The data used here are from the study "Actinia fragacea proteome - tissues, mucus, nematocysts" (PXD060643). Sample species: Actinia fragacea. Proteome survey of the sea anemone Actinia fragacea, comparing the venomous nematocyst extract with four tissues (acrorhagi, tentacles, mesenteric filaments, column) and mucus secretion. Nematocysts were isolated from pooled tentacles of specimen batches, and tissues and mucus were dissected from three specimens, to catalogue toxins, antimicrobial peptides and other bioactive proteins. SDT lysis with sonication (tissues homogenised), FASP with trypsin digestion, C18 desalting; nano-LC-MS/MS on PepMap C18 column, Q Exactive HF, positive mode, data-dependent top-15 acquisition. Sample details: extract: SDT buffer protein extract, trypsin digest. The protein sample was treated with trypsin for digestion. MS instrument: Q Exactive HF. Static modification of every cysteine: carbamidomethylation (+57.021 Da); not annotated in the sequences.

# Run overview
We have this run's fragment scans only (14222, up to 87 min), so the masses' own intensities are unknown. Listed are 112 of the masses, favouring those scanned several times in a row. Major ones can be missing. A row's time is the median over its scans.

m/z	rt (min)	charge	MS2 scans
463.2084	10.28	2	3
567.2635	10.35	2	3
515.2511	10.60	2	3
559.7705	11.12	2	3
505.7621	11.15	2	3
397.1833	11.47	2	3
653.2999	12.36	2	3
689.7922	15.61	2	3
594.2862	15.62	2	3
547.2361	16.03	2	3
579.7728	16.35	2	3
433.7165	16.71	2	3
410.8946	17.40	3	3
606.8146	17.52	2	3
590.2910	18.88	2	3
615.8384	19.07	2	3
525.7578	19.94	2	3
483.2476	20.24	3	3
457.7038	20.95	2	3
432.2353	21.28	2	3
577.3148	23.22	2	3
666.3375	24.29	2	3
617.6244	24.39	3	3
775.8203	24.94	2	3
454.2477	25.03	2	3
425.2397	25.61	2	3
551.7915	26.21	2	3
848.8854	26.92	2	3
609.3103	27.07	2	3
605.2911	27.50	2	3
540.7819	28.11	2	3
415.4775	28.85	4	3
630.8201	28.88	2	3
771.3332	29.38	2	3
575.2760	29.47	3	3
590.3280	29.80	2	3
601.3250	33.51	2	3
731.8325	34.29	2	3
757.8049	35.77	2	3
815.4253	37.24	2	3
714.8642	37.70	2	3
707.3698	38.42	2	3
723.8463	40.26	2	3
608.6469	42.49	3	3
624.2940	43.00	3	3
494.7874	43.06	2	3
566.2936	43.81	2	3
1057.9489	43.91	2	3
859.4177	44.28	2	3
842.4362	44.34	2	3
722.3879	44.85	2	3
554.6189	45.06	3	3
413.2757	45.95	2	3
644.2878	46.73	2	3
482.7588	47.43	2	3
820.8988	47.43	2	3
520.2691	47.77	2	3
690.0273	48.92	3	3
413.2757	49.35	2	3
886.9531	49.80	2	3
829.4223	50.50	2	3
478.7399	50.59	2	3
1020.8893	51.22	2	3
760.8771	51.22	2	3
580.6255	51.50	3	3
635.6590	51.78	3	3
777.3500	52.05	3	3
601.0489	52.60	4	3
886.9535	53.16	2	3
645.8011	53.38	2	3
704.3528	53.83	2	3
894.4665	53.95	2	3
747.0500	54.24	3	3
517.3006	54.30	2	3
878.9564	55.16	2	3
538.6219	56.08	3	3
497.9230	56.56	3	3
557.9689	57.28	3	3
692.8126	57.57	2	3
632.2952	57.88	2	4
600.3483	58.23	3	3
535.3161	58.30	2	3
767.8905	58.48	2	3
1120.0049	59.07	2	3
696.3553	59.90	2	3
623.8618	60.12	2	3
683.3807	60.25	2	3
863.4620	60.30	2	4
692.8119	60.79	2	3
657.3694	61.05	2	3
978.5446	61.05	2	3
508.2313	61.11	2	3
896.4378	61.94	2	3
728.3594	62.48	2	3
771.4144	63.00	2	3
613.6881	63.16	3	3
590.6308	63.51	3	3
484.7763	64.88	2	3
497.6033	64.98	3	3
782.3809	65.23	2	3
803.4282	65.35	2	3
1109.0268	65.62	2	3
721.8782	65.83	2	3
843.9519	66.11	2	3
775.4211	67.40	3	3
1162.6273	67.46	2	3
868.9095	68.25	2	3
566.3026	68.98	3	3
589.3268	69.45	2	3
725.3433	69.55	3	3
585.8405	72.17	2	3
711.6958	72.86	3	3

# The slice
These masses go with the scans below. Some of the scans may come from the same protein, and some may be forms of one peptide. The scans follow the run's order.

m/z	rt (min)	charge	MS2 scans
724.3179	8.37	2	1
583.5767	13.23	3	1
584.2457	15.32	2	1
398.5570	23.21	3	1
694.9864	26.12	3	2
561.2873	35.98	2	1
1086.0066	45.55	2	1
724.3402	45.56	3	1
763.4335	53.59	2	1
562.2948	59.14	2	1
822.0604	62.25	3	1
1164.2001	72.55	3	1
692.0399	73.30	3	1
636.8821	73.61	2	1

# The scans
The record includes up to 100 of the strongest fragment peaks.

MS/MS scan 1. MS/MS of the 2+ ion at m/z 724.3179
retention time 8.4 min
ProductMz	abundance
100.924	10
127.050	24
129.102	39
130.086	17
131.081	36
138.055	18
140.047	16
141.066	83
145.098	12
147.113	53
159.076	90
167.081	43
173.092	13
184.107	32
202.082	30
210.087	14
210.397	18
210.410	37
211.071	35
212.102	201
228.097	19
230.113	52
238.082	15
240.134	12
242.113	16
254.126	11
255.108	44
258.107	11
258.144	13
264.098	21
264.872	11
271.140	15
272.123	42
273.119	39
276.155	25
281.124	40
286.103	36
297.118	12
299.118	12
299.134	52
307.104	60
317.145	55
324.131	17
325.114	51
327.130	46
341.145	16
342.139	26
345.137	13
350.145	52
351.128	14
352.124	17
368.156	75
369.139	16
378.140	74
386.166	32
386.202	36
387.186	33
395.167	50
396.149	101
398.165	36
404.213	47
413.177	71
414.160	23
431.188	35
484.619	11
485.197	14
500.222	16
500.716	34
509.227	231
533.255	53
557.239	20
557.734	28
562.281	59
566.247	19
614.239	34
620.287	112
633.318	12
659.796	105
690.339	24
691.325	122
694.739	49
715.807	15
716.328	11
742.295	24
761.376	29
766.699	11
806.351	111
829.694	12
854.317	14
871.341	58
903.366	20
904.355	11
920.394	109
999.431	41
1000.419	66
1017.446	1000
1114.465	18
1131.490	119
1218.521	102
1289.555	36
Identified fragments:
1017.446  y9
509.227  y9++
212.102  b3-H2O
691.325  y6
1131.490  y10
620.287  y5
806.351  y7
920.394  y8
1218.521  y11
159.076  b2
141.066  b2-H2O
413.177  b5-H2O
1000.419  y9-NH3
317.145  b4
533.255  y4
147.113  y1
230.113  b3
299.134  b4-H2O
395.167  y7-NH3++
404.213  y3
327.130  PND internal
255.108  ASN-H2O internal
999.431  y9-H2O
273.119  ASN internal
129.102  y1-H2O
1289.555  y12
131.081  a2
386.202  y3-H2O
398.165  PNDA internal
431.188  b5
500.716  y9-NH3++
614.239  PNDASE internal
387.186  y3-NH3
202.082  SN internal
557.734  y10-NH3++
276.155  y2
414.160  b5-NH3
903.366  y8-NH3
557.239  y10-H2O++
566.247  y10++
1114.465  y10-NH3
130.086  y1-NH3
500.222  y9-H2O++
715.807  parent-NH3++
485.197  PNDAS internal
258.144  y2-H2O
173.092  TA internal
345.137  SEQ internal
145.098  TA-CO internal
258.107  EQ internal
ID: GTASNPNDASEQEK - 99%
From: Talin-2-like (LOC116304195, A0A6P8IU60, Actinia tenebrosa)

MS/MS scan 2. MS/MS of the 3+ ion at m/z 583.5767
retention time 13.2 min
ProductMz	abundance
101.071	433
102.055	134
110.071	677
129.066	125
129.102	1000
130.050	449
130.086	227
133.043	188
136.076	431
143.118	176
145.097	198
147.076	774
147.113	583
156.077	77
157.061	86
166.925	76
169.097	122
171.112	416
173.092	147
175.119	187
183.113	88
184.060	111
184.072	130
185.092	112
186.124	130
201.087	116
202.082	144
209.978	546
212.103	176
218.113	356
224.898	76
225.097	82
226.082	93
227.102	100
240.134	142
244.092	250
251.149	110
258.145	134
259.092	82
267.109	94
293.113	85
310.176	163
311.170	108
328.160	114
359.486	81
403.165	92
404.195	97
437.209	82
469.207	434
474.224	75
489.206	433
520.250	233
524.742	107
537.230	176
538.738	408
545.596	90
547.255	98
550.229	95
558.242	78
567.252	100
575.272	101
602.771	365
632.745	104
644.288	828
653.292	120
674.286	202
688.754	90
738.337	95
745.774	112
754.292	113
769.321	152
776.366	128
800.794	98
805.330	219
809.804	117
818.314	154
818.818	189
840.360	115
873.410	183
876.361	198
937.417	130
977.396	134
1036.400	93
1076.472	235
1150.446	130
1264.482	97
Identified fragments:
129.102  y1-H2O
110.071  imm. H
147.113  y1
171.112  b2
130.086  y1-NH3
805.330  y6
674.286  y5
876.361  y7
818.818  y14++ M+1
133.043  imm. C(cam)
143.118  a2
537.230  y4
818.314  y14++
102.055  imm. E
258.145  y2-H2O
1150.446  y9
809.804  y14-NH3++
754.292  y12++
745.774  y12-NH3++
632.745  y10++
1264.482  y10
1036.400  y8
403.165  y6++
688.754  y11-NH3++
ID: IGANENNCAMHCTEK - 99%
From: Mitochondrial import inner membrane translocase subunit (LOC116306254, A0A6P8IXK9, Actinia tenebrosa)

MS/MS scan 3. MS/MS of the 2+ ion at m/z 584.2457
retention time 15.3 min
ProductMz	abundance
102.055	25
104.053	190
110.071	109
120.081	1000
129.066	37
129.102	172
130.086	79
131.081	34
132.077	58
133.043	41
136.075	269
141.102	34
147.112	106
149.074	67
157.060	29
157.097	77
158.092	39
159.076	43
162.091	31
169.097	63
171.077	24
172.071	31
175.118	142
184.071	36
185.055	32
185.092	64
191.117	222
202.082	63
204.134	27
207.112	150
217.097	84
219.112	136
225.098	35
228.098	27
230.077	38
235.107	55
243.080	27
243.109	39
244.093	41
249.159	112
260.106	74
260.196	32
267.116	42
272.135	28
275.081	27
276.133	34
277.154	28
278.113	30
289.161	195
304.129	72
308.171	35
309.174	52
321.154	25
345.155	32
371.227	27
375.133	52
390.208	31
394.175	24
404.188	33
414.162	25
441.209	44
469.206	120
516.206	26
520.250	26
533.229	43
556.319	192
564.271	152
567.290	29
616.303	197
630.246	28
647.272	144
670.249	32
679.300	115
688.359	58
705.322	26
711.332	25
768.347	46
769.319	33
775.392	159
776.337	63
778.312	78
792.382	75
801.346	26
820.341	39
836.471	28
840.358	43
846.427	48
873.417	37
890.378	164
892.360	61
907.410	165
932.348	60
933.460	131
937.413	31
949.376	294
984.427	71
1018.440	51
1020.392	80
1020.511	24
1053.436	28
Identified fragments:
120.081  imm. F
949.376  y8
191.117  a2
289.161  y2
104.053  imm. M
647.272  y5
175.118  y1
219.112  b2
778.312  y6
892.360  y7
932.348  y8-NH3
375.133  MNE internal
533.229  y4
158.092  y1-NH3
243.109  AGN internal
276.133  b3
404.188  y3
272.135  y2-NH3
630.246  y5-NH3
516.206  y4-NH3
102.055  imm. E
ID: FAGNMNEDNR - 99%
From: Talin-2-like (LOC116304195, A0A6P8IU60, Actinia tenebrosa)

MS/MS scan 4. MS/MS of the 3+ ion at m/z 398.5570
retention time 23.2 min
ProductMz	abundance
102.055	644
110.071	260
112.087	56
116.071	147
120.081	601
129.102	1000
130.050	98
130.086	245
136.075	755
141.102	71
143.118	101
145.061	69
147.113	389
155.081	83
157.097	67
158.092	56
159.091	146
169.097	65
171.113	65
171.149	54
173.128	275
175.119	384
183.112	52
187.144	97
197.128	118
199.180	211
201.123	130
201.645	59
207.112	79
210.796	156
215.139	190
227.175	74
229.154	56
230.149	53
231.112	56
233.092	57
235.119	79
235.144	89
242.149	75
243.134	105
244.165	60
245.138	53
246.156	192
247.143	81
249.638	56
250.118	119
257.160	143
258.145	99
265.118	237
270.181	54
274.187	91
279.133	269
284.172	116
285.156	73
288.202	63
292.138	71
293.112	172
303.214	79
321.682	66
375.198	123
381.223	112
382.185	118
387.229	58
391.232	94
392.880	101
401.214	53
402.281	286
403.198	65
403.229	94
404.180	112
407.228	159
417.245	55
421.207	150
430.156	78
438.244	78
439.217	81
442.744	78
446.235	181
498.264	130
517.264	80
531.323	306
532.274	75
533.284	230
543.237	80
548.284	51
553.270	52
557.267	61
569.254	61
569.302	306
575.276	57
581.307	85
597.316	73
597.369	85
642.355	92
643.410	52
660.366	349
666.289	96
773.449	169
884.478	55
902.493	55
Identified fragments: none made
ID: unidentified

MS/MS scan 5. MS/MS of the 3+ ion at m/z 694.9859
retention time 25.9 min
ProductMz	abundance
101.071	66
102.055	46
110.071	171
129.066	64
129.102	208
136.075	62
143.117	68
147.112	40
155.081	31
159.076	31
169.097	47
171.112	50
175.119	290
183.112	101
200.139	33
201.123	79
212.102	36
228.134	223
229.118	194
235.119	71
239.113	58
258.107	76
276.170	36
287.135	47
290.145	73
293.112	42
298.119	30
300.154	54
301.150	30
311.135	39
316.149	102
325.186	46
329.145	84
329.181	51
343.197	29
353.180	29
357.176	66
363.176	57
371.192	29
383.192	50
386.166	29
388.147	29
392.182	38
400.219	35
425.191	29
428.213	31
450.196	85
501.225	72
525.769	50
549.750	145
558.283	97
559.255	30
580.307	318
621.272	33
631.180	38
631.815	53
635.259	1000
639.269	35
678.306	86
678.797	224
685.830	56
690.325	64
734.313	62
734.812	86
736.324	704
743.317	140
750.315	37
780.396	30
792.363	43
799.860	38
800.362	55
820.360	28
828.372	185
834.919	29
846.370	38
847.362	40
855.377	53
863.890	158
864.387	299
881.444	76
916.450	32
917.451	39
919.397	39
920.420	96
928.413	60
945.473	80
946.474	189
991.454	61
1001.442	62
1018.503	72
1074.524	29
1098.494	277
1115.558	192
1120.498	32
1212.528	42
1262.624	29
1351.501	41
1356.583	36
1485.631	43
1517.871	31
Identified fragments: none made
ID: none found

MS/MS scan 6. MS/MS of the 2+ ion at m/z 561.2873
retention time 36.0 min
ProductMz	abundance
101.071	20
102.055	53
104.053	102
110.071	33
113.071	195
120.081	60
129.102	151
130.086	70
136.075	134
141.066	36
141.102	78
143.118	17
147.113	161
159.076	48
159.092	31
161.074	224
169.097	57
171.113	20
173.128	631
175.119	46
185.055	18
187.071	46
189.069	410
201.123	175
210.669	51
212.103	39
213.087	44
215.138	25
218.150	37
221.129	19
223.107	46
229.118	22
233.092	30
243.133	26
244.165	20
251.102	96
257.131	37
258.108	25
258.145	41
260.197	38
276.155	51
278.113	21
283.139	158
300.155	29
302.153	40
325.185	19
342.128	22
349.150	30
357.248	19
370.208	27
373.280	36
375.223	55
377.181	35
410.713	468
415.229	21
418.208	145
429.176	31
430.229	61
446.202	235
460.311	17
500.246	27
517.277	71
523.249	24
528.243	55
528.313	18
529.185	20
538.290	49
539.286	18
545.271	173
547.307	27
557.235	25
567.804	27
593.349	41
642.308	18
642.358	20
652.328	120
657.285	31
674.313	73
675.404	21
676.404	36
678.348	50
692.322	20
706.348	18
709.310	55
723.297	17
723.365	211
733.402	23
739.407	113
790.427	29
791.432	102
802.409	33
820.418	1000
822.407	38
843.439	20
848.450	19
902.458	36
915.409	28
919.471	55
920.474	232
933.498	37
Identified fragments:
820.418  y7
410.713  y7++
189.069  b2
446.202  PANY internal
161.074  a2
723.365  y6
201.123  VE-CO internal
545.271  PANYV internal
147.113  y1
283.139  PAN internal
129.102  y1-H2O
136.075  imm. Y
652.328  y5
104.053  imm. M
141.102  PA-CO internal
674.313  PANYVE internal
130.086  y1-NH3
169.097  PA internal
375.223  y3
102.055  imm. E
276.155  y2
538.290  y4
258.145  y2-H2O
302.153  b3
933.498  y8
377.181  NYV internal
802.409  y7-H2O
349.150  ANY internal
229.118  VE internal
278.113  NY internal
ID: GMIPANYVEK - 99%
From: LIM and SH3 domain protein Lasp-like (LOC116300074, A0A6P8IDY0, Actinia tenebrosa)

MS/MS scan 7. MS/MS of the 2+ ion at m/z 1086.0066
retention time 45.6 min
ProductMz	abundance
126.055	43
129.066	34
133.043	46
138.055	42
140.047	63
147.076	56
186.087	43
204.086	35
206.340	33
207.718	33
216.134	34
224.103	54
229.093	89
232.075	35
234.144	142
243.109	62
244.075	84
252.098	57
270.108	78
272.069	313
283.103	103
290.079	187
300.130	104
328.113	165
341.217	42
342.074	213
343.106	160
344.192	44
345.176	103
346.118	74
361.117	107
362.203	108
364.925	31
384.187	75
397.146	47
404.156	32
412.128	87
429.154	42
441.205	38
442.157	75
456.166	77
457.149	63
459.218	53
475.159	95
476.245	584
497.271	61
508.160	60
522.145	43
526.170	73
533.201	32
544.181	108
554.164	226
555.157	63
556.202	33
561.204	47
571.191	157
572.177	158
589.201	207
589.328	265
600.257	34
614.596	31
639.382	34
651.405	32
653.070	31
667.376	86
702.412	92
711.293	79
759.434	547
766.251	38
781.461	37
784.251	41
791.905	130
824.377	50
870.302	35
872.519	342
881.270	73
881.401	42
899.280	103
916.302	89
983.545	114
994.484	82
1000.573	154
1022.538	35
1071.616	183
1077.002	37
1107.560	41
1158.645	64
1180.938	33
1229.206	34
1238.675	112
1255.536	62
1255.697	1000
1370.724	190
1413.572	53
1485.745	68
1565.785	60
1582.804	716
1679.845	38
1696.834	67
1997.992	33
Identified fragments:
1255.697  y12
1582.804  y15
476.245  y4
759.434  y7
872.519  y8
272.069  b2-H2O
589.328  y5
589.201  b5
1370.724  y13
290.079  b2
1071.616  y10
328.113  PDD internal
343.106  b3-H2O
572.177  b5-NH3
571.191  b5-H2O
1000.573  y9
234.144  y2
791.905  y15++
983.545  y9-NH3
1238.675  y12-NH3
362.203  y3
361.117  b3
300.130  ANN internal
899.280  b8-NH3
345.176  y3-NH3
475.159  b4
702.412  y6
916.302  b8
229.093  NN internal
384.187  PSAQ internal
442.157  NPDD internal
346.118  CAN internal
1485.745  y14
1696.834  y16
1158.645  y11
457.149  b4-H2O
243.109  NQ internal
497.271  PSAQL internal
1565.785  y15-NH3
459.218  y4-NH3
561.204  a5
133.043  imm. C(cam)
344.192  y3-H2O
186.087  AN internal
341.217  LIN internal
784.251  b7-NH3
1077.002  parent-H2O++
232.075  CA internal
216.134  y2-H2O
ID: ECANNPDDPSAQLGLINQSK - 99%
From: Talin-2-like (LOC116304195, A0A6P8IU60, Actinia tenebrosa)

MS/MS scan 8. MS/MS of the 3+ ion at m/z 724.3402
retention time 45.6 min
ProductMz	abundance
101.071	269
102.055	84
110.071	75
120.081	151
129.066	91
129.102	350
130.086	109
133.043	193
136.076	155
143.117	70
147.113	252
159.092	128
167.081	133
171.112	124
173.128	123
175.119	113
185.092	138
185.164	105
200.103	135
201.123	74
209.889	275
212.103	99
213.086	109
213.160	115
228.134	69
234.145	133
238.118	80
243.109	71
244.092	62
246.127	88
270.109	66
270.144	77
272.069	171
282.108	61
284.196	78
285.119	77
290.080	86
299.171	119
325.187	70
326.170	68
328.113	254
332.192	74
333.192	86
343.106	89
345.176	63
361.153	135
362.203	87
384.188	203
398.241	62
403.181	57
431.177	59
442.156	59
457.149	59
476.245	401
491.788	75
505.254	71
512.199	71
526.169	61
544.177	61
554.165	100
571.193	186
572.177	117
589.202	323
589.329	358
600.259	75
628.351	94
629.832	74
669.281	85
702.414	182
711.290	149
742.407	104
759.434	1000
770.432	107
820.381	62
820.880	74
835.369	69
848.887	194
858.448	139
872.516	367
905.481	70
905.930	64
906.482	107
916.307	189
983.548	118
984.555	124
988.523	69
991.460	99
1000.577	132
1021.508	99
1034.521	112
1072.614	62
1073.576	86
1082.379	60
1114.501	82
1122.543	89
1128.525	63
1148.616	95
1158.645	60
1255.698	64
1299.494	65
Same neutral mass as scan 7, at another charge and at about the same time. Recurring here: that scan's y4, y5, y6, y7, y8, y9, y11 and y12.
Identified fragments:
759.434  y7
476.245  y4
872.516  y8
589.329  y5
129.102  y1-H2O
589.202  b5
101.071  imm. Q
328.113  PDD internal
147.113  y1
384.188  PSAQ internal
133.043  imm. C(cam)
916.307  b8
571.193  b5-H2O
702.414  y6
272.069  b2-H2O
234.145  y2
1000.577  y9
984.555  y9-NH3 M+1
299.171  QLG internal
983.548  y9-NH3
572.177  b5-NH3
130.086  y1-NH3
742.407  y7-NH3
628.351  y12++
343.106  b3-H2O
362.203  y3
290.080  b2
102.055  a1
284.196  LGL internal
491.788  y9-H2O++
512.199  PDDPS internal
1299.494  b12
1255.698  y12
345.176  y3-NH3
398.241  GLIN internal
1158.645  y11
1082.379  b10-H2O
442.156  NPDD internal
457.149  b4-H2O
ID: ECANNPDDPSAQLGLINQSK - 99%
From: Talin-2-like (LOC116304195, A0A6P8IU60, Actinia tenebrosa)

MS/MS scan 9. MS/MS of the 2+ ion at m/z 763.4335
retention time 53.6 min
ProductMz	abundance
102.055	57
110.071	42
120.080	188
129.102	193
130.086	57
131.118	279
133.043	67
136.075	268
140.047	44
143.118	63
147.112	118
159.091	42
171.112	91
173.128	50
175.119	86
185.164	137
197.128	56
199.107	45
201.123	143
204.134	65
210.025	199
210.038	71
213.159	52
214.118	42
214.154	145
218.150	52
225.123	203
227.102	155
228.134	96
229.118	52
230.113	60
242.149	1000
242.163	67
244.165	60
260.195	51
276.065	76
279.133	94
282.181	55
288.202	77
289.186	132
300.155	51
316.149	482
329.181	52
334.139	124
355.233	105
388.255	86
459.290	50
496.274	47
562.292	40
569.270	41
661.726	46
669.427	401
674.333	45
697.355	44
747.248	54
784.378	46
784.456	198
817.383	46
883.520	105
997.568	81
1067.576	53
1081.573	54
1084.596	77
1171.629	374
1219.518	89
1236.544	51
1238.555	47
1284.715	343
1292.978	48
Identified fragments:
242.149  b2
669.427  y7
1171.629  y12
1284.715  y13
225.123  b2-NH3
784.456  y8
129.102  y1-H2O
214.154  a2
201.123  y2-NH3
289.186  y3
147.112  y1
883.520  y9
355.233  b3
171.112  AV internal
388.255  y4
997.568  y10
1084.596  y11
143.118  AV-CO internal
130.086  y1-NH3
282.181  PLA internal
1067.576  b10
218.150  y2
329.181  QIS internal
459.290  y5
214.118  NV internal
ID: IQISSNVDPLAVAAK - 99%
From: Talin-2-like (LOC116304195, A0A6P8IU60, Actinia tenebrosa)

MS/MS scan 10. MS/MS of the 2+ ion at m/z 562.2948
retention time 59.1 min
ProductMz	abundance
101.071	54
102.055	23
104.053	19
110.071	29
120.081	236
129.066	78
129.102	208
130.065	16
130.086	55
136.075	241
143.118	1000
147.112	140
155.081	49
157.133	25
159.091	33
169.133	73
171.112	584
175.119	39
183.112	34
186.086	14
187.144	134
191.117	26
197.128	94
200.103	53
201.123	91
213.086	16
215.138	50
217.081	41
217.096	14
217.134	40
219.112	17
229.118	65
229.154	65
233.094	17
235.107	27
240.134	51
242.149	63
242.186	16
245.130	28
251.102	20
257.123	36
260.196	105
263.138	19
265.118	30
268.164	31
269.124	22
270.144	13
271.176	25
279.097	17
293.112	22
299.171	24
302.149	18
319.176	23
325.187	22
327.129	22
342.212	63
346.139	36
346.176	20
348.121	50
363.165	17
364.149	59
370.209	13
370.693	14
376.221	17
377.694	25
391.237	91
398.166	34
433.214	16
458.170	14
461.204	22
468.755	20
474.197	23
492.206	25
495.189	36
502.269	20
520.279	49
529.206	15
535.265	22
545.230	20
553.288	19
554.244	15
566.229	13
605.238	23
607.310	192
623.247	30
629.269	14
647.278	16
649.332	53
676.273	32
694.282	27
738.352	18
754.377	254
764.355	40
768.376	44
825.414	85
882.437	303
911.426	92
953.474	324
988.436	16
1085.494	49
Identified fragments:
143.118  a2
171.112  b2
953.474  y9
882.437  y8
754.377  y6
120.081  imm. F
129.102  y1-H2O
607.310  y5
147.112  y1
260.196  y2
391.237  y3
825.414  y7
129.066  AG internal
342.212  a5
242.149  b3
364.149  FSE internal
130.086  y1-NH3
101.071  AG-CO internal
200.103  AGA internal
348.121  SEM internal
520.279  y4
217.081  SE internal
495.189  FSEM internal
346.139  FSE-H2O internal
245.130  ML internal
235.107  FS internal
191.117  AF-CO internal
377.694  y6++
271.176  a4
299.171  b4
102.055  imm. E
461.204  SEML internal
502.269  y4-H2O
553.288  parent-H2O++
104.053  imm. M
363.165  GAFS internal
219.112  AF internal
242.186  y2-H2O
433.214  y8-NH3++
217.096  FS-H2O internal
370.209  b5
ID: GLAGAFSEMLK - 99%
From: Talin-2-like (LOC116304195, A0A6P8IU60, Actinia tenebrosa)

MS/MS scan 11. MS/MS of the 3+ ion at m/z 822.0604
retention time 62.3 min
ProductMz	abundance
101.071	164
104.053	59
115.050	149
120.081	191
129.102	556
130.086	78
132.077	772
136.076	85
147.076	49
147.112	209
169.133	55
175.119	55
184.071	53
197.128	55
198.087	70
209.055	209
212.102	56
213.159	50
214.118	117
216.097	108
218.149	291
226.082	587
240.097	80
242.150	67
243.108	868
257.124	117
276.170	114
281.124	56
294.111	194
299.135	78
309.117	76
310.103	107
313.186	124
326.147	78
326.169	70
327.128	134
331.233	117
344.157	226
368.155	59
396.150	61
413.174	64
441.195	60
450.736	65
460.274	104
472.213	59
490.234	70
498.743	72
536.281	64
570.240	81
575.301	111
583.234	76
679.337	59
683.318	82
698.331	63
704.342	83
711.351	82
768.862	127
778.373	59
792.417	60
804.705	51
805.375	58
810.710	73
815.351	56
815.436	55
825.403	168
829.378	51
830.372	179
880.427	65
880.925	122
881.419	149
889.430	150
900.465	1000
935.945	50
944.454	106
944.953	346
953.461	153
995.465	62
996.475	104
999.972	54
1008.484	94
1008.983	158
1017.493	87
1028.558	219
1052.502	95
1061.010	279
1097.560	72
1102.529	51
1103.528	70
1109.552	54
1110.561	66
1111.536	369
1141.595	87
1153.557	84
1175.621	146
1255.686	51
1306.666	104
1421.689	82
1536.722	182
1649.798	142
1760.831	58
Identified fragments:
900.465  y8
243.108  b2
226.082  b2-NH3
129.102  y1-H2O
1111.536  y19++
944.953  y16-NH3++
218.149  y2
1061.010  y18++
344.157  b3
1028.558  y9
147.112  y1
120.081  imm. F
1536.722  y13
825.403  y14++
101.071  imm. Q
1008.983  y17-NH3++
953.461  y16++
889.430  y15++
1175.621  y10
1649.798  y14
327.128  b3-NH3
768.862  y13++
880.925  y15-H2O++ M+1
331.233  y3
257.124  QQ internal
276.170  FK internal
575.301  y5
216.097  SQ internal
944.454  y16-H2O++
460.274  y4
1306.666  y11
1052.502  y18-NH3++
1008.484  y17-H2O++
1017.493  y17++
704.342  y6
683.318  PVEDEI internal
711.351  y12++
1421.689  y12
570.240  PVEDE internal
326.147  b3-H2O
130.086  y1-NH3
326.169  PVE internal
198.087  SQ-H2O internal
242.150  QL internal
880.427  y15-H2O++
450.736  y8++
413.174  b4-H2O
441.195  PVED internal
104.053  imm. M
472.213  SQQQ internal
1760.831  b15
815.351  b7
169.133  PV-CO internal
197.128  PV internal
1102.529  y19-H2O++
ID: NQTSQQQLDDMFKPVEDEIAK - 99%
From: Talin-2-like (LOC116304195, A0A6P8IU60, Actinia tenebrosa)

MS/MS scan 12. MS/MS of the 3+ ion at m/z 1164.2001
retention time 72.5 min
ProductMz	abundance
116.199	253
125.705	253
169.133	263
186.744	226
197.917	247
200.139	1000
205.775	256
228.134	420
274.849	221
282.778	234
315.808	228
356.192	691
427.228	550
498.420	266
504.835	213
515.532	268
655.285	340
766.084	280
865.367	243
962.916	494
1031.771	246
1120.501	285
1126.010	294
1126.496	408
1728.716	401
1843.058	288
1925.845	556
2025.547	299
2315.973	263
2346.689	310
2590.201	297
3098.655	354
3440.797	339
Identified fragments:
200.139  a2
356.192  b3
427.228  b4
962.916  y16++
228.134  b2
1728.716  y14
655.285  b6-NH3
1120.501  y9
ID: NIQAMNNILDNPVEPVNDDTYFDCLDHVSK - 60%; else another sequence or form - 40%
From: Talin-2-like (LOC116304195, A0A6P8IU60, Actinia tenebrosa), if the peptide is right

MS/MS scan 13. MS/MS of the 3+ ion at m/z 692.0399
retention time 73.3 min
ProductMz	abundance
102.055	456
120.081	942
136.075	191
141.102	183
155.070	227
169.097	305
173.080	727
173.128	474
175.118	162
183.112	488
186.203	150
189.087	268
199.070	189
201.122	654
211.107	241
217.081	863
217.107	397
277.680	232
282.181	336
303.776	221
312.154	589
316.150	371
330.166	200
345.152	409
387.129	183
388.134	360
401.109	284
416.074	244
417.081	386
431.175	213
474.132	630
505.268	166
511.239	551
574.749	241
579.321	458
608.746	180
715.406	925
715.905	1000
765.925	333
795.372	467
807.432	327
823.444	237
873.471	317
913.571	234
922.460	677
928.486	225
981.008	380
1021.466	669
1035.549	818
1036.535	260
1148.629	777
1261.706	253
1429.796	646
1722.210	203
Identified fragments:
715.905  y12++ M+1
120.081  imm. F
715.406  y12++
217.081  SE internal
1035.549  y8
1148.629  y9
922.460  y7
201.122  b2
1429.796  y12
312.154  b3-H2O
183.112  b2-H2O
173.128  a2
795.372  b8-H2O
579.321  y4
102.055  imm. E
981.008  y17++
316.150  SEV internal
282.181  PAL internal
765.925  y13++
807.432  y6
169.097  PA internal
189.087  SE-CO internal
1261.706  y10
823.444  y14++
928.486  y16-H2O++
431.175  SEVD internal
330.166  b3
199.070  SE-H2O internal
141.102  PA-CO internal
175.118  y1
ID: ISEVDTPALLIDLDKFER - 99%
From: Uncharacterized protein LOC116290248 (LOC116290248, A0A6P8HKI2, Actinia tenebrosa)

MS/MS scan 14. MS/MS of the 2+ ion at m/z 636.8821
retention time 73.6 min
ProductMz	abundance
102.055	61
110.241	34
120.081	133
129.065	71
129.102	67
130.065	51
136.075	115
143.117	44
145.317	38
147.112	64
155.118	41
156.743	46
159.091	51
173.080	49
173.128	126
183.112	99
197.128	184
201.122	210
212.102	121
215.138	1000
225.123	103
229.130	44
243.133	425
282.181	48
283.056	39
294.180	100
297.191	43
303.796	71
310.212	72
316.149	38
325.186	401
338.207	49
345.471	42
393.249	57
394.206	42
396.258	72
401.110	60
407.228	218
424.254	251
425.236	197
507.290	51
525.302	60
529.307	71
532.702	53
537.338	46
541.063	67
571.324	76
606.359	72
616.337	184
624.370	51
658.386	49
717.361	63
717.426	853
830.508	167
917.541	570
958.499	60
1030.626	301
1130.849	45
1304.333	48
Identified fragments:
215.138  a2
717.426  y6
917.541  y8
243.133  b2
325.186  LPN internal
1030.626  y9
424.254  PNLV internal
201.122  IS internal
425.236  b4-H2O
830.508  y7
120.081  imm. F
173.128  IS-CO internal
212.102  PN internal
225.123  b2-H2O
294.180  y2
183.112  IS-H2O internal
571.324  PNLVF internal
129.102  y1-H2O
147.112  y1
102.055  a1
393.249  y3
338.207  b3-H2O
ID: EIISLPNLVFK - 98%
From: Uncharacterized protein LOC116290248 (LOC116290248, A0A6P8HKI2, Actinia tenebrosa)

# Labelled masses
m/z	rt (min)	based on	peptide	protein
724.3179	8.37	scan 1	GTASNPNDASEQEK	Talin-2-like (A0A6P8IU60)
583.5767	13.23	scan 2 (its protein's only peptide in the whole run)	IGANENNCAMHCTEK	Mitochondrial import inner membrane translocase subunit (A0A6P8IXK9) (rests on one peptide)
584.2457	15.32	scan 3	FAGNMNEDNR	Talin-2-like (A0A6P8IU60)
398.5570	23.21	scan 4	unknown	-
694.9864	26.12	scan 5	unknown	-
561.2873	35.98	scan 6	GMIPANYVEK	LIM and SH3 domain protein Lasp-like (A0A6P8IDY0)
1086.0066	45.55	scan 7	ECANNPDDPSAQLGLINQSK	Talin-2-like (A0A6P8IU60)
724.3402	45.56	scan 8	ECANNPDDPSAQLGLINQSK	Talin-2-like (A0A6P8IU60)
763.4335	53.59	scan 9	IQISSNVDPLAVAAK	Talin-2-like (A0A6P8IU60)
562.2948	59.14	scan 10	GLAGAFSEMLK	Talin-2-like (A0A6P8IU60)
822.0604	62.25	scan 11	NQTSQQQLDDMFKPVEDEIAK	Talin-2-like (A0A6P8IU60)
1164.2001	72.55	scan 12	NIQAMNNILDNPVEPVNDDTYFDCLDHVSK (uncertain)	Talin-2-like (A0A6P8IU60), if the peptide is right
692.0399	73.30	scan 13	ISEVDTPALLIDLDKFER	Uncharacterized protein LOC116290248 (A0A6P8HKI2)
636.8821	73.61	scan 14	EIISLPNLVFK	Uncharacterized protein LOC116290248 (A0A6P8HKI2)

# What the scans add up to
- Scans 1, 3, 7, 8, 9, 10 and 11: 6 peptides of Talin-2-like (LOC116304195, A0A6P8IU60, Actinia tenebrosa). These scans cover residues 633-643, 898-911, 966-986, 993-1012, 1567-1576 and 1728-1742 of its 2562 residues. Scan 12 may belong here too.
- Scans 13 and 14: 2 peptides of Uncharacterized protein LOC116290248 (LOC116290248, A0A6P8HKI2, Actinia tenebrosa). These scans cover residues 26-43 and 178-188 of its 385 residues.